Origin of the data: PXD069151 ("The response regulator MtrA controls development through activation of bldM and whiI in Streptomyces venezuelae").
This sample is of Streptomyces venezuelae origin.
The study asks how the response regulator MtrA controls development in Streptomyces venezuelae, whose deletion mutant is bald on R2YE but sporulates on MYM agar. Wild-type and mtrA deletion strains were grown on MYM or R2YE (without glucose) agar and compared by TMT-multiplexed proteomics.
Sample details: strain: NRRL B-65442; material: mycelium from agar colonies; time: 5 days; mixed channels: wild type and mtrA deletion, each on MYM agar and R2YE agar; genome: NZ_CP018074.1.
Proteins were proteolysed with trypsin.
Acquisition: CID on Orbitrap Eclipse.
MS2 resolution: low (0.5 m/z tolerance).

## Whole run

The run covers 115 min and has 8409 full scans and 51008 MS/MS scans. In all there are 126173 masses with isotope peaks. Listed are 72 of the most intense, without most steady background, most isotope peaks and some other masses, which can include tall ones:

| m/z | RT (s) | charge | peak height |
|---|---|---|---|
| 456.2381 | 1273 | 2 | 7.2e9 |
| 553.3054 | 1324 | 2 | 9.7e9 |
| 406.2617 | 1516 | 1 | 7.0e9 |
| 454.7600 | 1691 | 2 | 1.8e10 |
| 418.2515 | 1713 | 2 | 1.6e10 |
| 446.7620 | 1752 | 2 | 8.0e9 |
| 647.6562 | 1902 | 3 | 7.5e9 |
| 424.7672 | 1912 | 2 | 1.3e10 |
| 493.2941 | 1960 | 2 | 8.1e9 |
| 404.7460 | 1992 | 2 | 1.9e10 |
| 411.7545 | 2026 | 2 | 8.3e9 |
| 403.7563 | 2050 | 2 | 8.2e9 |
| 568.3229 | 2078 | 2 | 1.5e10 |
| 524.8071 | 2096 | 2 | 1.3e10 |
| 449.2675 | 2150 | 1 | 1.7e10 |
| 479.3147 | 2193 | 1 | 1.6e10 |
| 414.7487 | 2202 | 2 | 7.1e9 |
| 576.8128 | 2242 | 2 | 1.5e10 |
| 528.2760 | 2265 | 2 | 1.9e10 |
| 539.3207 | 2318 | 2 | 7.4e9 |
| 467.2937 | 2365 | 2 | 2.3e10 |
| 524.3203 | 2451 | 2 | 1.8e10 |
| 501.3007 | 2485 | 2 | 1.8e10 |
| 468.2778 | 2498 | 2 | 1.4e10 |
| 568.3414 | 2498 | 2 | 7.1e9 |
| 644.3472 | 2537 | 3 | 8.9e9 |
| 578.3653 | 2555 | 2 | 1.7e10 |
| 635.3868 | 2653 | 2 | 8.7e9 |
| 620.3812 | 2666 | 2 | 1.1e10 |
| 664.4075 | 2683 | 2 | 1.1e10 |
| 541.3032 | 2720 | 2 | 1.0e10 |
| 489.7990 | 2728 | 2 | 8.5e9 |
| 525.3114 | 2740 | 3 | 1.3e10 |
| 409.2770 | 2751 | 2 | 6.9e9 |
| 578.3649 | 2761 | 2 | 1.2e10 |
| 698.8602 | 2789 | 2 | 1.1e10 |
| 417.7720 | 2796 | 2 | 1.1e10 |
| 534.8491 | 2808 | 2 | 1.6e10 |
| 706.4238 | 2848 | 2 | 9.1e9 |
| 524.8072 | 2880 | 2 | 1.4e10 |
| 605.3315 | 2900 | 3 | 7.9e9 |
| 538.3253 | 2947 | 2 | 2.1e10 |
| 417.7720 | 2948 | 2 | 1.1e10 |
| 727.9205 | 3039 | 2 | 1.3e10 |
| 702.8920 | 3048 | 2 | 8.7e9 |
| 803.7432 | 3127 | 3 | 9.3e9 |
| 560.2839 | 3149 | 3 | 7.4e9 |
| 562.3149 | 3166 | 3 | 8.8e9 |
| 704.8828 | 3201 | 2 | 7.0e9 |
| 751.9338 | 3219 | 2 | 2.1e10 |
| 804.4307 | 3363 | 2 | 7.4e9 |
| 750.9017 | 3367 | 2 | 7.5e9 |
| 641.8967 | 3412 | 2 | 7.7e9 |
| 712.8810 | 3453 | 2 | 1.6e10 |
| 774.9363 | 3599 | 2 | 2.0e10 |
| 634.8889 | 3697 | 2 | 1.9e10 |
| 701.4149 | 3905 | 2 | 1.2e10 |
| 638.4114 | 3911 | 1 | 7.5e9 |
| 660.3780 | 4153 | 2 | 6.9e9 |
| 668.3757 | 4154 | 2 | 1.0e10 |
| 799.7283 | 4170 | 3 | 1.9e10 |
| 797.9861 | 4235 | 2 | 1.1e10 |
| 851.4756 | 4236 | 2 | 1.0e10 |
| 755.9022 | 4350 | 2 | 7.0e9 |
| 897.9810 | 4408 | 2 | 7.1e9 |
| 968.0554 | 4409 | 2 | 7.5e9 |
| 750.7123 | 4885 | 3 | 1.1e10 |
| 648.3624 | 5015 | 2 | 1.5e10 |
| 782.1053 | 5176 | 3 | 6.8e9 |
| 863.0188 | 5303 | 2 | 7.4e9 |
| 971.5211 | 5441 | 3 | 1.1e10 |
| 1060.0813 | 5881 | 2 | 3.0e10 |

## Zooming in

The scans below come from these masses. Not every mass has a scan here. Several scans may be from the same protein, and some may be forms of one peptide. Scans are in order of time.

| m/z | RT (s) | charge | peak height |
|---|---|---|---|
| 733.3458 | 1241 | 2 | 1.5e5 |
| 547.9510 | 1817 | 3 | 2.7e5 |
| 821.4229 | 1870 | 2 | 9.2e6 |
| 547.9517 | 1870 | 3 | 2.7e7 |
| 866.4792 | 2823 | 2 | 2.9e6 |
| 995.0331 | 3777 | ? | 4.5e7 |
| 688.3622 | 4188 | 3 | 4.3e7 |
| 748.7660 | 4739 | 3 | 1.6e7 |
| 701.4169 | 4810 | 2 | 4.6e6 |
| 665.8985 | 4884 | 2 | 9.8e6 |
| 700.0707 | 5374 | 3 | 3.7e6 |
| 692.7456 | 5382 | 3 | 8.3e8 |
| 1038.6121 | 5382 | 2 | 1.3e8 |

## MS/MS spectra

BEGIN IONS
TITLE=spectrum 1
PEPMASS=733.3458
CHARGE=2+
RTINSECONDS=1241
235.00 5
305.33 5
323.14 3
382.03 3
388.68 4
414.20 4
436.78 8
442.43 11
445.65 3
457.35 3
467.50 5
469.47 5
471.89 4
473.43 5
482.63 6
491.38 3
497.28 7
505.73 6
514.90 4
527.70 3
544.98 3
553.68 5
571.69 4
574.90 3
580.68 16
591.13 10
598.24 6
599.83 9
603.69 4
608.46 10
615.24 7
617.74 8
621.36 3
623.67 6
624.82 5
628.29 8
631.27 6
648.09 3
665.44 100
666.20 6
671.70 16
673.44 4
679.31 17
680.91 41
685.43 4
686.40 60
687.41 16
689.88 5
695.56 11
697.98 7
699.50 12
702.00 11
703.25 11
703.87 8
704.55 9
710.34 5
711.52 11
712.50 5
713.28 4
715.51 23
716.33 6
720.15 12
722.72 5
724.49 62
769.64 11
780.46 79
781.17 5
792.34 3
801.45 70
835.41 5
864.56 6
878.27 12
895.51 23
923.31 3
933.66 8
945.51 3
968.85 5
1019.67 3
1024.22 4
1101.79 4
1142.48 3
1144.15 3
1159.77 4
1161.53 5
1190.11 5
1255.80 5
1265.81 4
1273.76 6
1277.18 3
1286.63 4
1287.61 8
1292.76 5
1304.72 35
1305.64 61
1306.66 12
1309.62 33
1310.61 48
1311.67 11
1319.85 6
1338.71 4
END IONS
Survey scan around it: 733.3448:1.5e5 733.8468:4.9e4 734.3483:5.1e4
Sequence: (tmtpro)-HEDDGSTTSGR
P(correct): 99%
Close rivals: none
Marked peaks: b1 (442.43), y6 (608.46), y7 (665.44), b3 (686.40), b3 M+1 (687.41), p-H2O^2+ (724.49), y8 (780.46), b4 (801.45), y9 (895.51), b6 (945.51)

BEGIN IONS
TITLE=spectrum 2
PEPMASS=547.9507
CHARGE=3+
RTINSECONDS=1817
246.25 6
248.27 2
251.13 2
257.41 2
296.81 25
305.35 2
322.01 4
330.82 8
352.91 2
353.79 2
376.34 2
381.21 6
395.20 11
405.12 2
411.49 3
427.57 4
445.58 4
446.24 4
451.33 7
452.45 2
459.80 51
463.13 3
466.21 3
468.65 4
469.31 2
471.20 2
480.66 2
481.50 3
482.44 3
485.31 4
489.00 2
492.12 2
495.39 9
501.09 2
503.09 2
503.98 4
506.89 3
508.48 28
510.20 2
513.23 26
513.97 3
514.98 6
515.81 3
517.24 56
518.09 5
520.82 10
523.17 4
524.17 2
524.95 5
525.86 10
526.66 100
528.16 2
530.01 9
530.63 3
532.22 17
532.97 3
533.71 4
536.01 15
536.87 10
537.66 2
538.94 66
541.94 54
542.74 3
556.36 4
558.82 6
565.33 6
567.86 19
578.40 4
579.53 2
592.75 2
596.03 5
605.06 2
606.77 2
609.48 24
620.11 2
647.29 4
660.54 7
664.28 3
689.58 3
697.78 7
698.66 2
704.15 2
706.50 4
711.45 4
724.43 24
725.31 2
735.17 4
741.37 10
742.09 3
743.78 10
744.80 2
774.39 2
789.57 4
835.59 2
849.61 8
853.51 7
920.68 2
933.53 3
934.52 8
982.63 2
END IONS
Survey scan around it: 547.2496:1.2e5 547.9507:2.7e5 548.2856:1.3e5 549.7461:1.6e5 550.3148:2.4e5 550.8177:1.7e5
Sequence: (tmtpro)-AHM(ox)EEDTGK(tmtpro)
P(correct): 99%
Close rivals: none
Marked peaks: b3^2+ (330.82), b1 (376.34), b4^2+ (395.20), y1 (451.33), y1 M+1 (452.45), b5^2+ (459.80), a2 (485.31), b2-H2O (495.39), y2 or b6-H2O^2+ (508.48), b2 (513.23), b6^2+ (517.24), p-H2O^3+ (541.94), b7^2+ (567.86), y3 (609.48), y4 (724.43), y4 M+1 (725.31), y5 (853.51), y6 (982.63)

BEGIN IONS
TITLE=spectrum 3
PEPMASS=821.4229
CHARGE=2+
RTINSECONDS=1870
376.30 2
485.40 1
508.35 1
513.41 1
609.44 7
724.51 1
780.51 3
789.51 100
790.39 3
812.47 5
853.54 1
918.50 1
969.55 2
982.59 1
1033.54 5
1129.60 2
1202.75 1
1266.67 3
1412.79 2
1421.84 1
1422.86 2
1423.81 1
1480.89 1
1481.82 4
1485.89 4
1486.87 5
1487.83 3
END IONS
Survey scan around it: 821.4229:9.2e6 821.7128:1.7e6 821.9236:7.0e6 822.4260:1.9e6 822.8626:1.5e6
Same neutral mass as scan 2, in a different charge state. Shared peaks include scan 2's b1, b2 and y3.
Sequence: (tmtpro)-AHM(ox)EEDTGK(tmtpro)
P(correct): 99%
Close rivals: none
Marked peaks: b1 (376.30), a2 (485.40), b2 (513.41), y3 (609.44), b4 (789.51), b4 M+1 (790.39), p-H2O^2+ (812.47), b5 (918.50), b6 (1033.54), y8 (1266.67)

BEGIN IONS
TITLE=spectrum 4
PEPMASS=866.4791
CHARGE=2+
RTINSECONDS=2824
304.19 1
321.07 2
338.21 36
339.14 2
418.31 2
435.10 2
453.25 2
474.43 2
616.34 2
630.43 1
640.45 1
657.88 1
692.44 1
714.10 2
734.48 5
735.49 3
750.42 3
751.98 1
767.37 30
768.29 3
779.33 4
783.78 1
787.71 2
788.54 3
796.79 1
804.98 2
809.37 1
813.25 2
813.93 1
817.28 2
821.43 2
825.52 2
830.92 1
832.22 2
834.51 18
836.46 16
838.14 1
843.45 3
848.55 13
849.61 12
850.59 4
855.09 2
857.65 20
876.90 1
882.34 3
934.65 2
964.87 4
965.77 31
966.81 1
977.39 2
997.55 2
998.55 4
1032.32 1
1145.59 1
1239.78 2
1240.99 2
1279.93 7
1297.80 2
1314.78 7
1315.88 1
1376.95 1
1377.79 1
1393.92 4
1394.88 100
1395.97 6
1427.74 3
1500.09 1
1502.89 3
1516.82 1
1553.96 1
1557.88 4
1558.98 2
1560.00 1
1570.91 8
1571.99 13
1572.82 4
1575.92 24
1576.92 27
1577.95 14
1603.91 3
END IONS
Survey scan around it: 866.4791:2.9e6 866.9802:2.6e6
Sequence: (tmtpro)-IK(tmtpro)DNAEDYR
P(correct): 99%
Close rivals: none
Marked peaks: y2 (338.21), y3 (453.25), y6-NH3 (750.42), y6 (767.37), y6 M+1 (768.29), p-H2O^2+ (857.65), y7 (882.34), b3 (965.77), b3 M+1 (966.81), b6 (1279.93), y8 (1314.78), y8 M+1 (1315.88), b7 (1394.88), b7 M+1 (1395.97), b8 (1557.88), b8 M+1 (1558.98)

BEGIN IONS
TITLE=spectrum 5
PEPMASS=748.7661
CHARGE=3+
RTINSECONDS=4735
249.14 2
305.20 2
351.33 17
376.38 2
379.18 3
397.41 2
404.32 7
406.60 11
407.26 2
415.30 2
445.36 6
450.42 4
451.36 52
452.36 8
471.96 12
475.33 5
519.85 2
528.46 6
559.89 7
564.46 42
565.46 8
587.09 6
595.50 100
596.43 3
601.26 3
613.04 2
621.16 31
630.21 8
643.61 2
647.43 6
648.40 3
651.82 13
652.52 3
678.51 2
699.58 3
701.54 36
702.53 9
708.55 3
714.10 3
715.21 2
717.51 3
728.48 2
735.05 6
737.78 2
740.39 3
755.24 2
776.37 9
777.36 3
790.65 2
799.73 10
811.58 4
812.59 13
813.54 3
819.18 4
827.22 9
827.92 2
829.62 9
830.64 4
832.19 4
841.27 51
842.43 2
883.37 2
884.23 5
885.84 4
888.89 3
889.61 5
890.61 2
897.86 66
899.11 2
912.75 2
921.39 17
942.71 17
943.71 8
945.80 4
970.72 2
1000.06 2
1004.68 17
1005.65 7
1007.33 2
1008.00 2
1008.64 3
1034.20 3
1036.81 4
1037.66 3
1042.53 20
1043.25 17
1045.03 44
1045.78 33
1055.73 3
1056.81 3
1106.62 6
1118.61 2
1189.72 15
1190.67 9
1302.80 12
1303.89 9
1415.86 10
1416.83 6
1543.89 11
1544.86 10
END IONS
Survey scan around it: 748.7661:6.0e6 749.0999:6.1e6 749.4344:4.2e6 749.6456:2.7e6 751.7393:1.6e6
Sequence: (tmtpro)-VAGDELDNAIIQHIK(tmtpro)
P(correct): 99%
Close rivals: none
Marked peaks: y3^2+ (351.33), b1 (404.32), y4^2+ (415.30), y1 (451.36), y1 M+1 (452.36), y5^2+ (471.96), b2 (475.33), y6^2+ (528.46), b8^2+ (559.89), y2 (564.46), y2 M+1 (565.46), b9^2+ (595.50), y8^2+ (621.16), b4 (647.43), b4 M+1 (648.40), b10^2+ (651.82), y9^2+ (678.51), y3 (701.54), y3 M+1 (702.53), b11^2+ (708.55), y10^2+ (735.05), b5 (776.37), b5 M+1 (777.36), y11^2+ (799.73), y4-H2O (811.58), y4-NH3 (812.59), y4-NH3 M+1 (813.54), y4 (829.62), y4 M+1 (830.64), b13^2+ (841.27), b6 (889.61), b6 M+1 (890.61), b14^2+ (897.86), y14^2+ (921.39), y5 (942.71), y5 M+1 (943.71), b7 (1004.68), b7 M+1 (1005.65), y6 (1055.73), b8 (1118.61), b9 (1189.72), b9 M+1 (1190.67), b10 (1302.80), b10 M+1 (1303.89), b11 (1415.86), b11 M+1 (1416.83), b12 (1543.89), b12 M+1 (1544.86)

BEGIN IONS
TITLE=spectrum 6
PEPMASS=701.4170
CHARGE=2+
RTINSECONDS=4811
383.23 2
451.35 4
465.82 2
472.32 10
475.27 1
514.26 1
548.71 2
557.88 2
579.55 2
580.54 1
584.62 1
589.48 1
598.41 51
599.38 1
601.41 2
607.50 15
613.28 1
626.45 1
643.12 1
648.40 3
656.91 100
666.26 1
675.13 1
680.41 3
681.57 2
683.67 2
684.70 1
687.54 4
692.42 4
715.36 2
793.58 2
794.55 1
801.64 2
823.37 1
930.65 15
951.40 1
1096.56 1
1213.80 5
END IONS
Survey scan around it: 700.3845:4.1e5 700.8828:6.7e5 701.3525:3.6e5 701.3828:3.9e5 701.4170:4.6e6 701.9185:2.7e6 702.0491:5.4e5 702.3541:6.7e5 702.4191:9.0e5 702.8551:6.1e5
Sequence: (tmtpro)-GIVLNEPSVVA
P(correct): 90%
Close rivals: none
Marked peaks: y5 (472.32), y6 (601.41), b4 (687.54), p-H2O^2+ (692.42), b5 (801.64), b6 (930.65), b9 (1213.80)

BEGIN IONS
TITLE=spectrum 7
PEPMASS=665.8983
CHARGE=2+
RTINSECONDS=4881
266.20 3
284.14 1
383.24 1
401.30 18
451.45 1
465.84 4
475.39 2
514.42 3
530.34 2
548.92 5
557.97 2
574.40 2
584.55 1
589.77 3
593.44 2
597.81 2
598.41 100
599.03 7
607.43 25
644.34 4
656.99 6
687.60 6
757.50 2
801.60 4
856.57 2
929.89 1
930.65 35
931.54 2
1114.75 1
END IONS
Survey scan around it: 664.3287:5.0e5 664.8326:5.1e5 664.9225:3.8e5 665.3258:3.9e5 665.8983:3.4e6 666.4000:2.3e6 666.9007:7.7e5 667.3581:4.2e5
Against scan 6, the neutral mass is about 71.04 Da lighter. Shared peaks include that scan's b4, b5 and b6. Moved by the same mass: scan 6's y5 to 401.30 (y4 here), y6 to 530.34 (y5 here).
Sequence: (tmtpro)-GIVLNEPSVV
P(correct): 99%
Close rivals: none
Marked peaks: y4 (401.30), b2 (475.39), y5 (530.34), b9^2+ (607.43), y6 (644.34), p-H2O^2+ (656.99), b4 (687.60), b5 (801.60), b6 (930.65), b6 M+1 (931.54), b8 (1114.75)

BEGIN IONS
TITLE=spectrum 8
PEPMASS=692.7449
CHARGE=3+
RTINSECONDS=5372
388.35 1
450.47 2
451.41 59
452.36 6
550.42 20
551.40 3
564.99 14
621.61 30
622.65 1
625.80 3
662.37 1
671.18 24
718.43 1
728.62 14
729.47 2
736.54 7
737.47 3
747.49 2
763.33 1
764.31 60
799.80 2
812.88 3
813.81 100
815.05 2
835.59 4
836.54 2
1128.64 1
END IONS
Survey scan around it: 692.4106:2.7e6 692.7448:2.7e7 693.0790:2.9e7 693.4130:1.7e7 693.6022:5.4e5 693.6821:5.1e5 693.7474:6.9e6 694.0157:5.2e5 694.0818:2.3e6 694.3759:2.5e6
Sequence: (tmtpro)-AIEEPVNAIVDAVK(tmtpro)
P(correct): 99%
Close rivals: none
Marked peaks: y1 (451.41), y1 M+1 (452.36), y2 (550.42), y2 M+1 (551.40), b8^2+ (564.99), b9^2+ or y3 (621.61), b10^2+ (671.18), b11^2+ (728.62), y4 (736.54), y4 M+1 (737.47), b4 (747.49), b12^2+ (764.31), b13^2+ (813.81), y5 (835.59), y5 M+1 (836.54), b8 (1128.64)

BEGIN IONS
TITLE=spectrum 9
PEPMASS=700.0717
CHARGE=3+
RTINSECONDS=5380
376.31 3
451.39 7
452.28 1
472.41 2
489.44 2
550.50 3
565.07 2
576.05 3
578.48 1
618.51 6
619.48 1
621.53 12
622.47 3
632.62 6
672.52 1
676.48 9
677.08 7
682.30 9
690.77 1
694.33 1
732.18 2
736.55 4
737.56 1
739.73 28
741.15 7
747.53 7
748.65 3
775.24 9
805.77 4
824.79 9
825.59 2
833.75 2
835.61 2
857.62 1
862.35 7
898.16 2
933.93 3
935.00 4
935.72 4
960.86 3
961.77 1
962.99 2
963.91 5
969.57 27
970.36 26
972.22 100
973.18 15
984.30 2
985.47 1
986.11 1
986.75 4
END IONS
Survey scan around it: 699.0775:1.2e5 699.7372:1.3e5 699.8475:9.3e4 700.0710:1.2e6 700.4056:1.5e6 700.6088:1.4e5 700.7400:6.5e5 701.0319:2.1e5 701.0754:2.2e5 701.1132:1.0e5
Relative to scan 8, this peptide measures about 21.98 Da heavier. The peaks in common include scan 8's b4, y1 and y2. Shifted by that mass, divided by the ion's charge: scan 8's b11^2+ to 739.73, b12^2+ to 775.24, b13^2+ to 824.79.
Sequence: (tmtpro)-AIEEPVNAIVDAVK(tmtpro) with a sodium ion in place of a proton (+21.982 Da) (unlocalised)
P(correct): 90%
Close rivals: none
Marked peaks: b1 (376.31), y1 (451.39), y1 M+1 (452.28), y2 (550.50), b3 (618.51), b3 M+1 (619.48), y3 (621.53), y3 M+1 (622.47), y10^2+ (676.48), b11^2+ (739.73), y11^2+ (741.15), b4 (747.53), b4 M+1 (748.65), b12^2+ (775.24), y12^2+ (805.77), b13^2+ (824.79)

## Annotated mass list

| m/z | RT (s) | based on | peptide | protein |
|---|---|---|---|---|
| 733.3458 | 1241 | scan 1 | (tmtpro)-HEDDGSTTSGR | gatB |
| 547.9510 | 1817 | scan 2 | (tmtpro)-AHM(ox)EEDTGK(tmtpro) | gatB |
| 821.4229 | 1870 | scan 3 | (tmtpro)-AHM(ox)EEDTGK(tmtpro) | gatB |
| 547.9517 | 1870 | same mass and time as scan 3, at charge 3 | (tmtpro)-AHM(ox)EEDTGK(tmtpro) | gatB |
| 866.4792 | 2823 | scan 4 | (tmtpro)-IK(tmtpro)DNAEDYR | gatB |
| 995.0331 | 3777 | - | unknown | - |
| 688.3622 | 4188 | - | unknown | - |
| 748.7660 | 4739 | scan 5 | (tmtpro)-VAGDELDNAIIQHIK(tmtpro) | mreB |
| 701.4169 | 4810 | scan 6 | (tmtpro)-GIVLNEPSVVA | mreB |
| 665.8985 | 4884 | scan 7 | (tmtpro)-GIVLNEPSVV | mreB |
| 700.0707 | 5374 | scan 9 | (tmtpro)-AIEEPVNAIVDAVK(tmtpro) and a sodium ion in place of a proton (+21.982 Da), position not fixed by the fragments | mreB |
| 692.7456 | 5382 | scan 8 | (tmtpro)-AIEEPVNAIVDAVK(tmtpro) | mreB |
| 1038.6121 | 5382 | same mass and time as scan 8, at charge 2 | (tmtpro)-AIEEPVNAIVDAVK(tmtpro) | mreB |

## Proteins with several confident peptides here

- Scans 1, 2, 3 and 4: 3 peptides of Aspartyl/glutamyl-tRNA(Asn/Gln) amidotransferase subunit B (gatB, A0A5P2BMP9). These scans cover residues 136-144 and 277-296 of its 504 residues.
- Scans 5, 6, 7, 8 and 9: 4 peptides of Cell shape-determining protein MreB (mreB, A0A5P2DNB2). These scans cover residues 25-35, 179-193 and 249-262 of its 339 residues.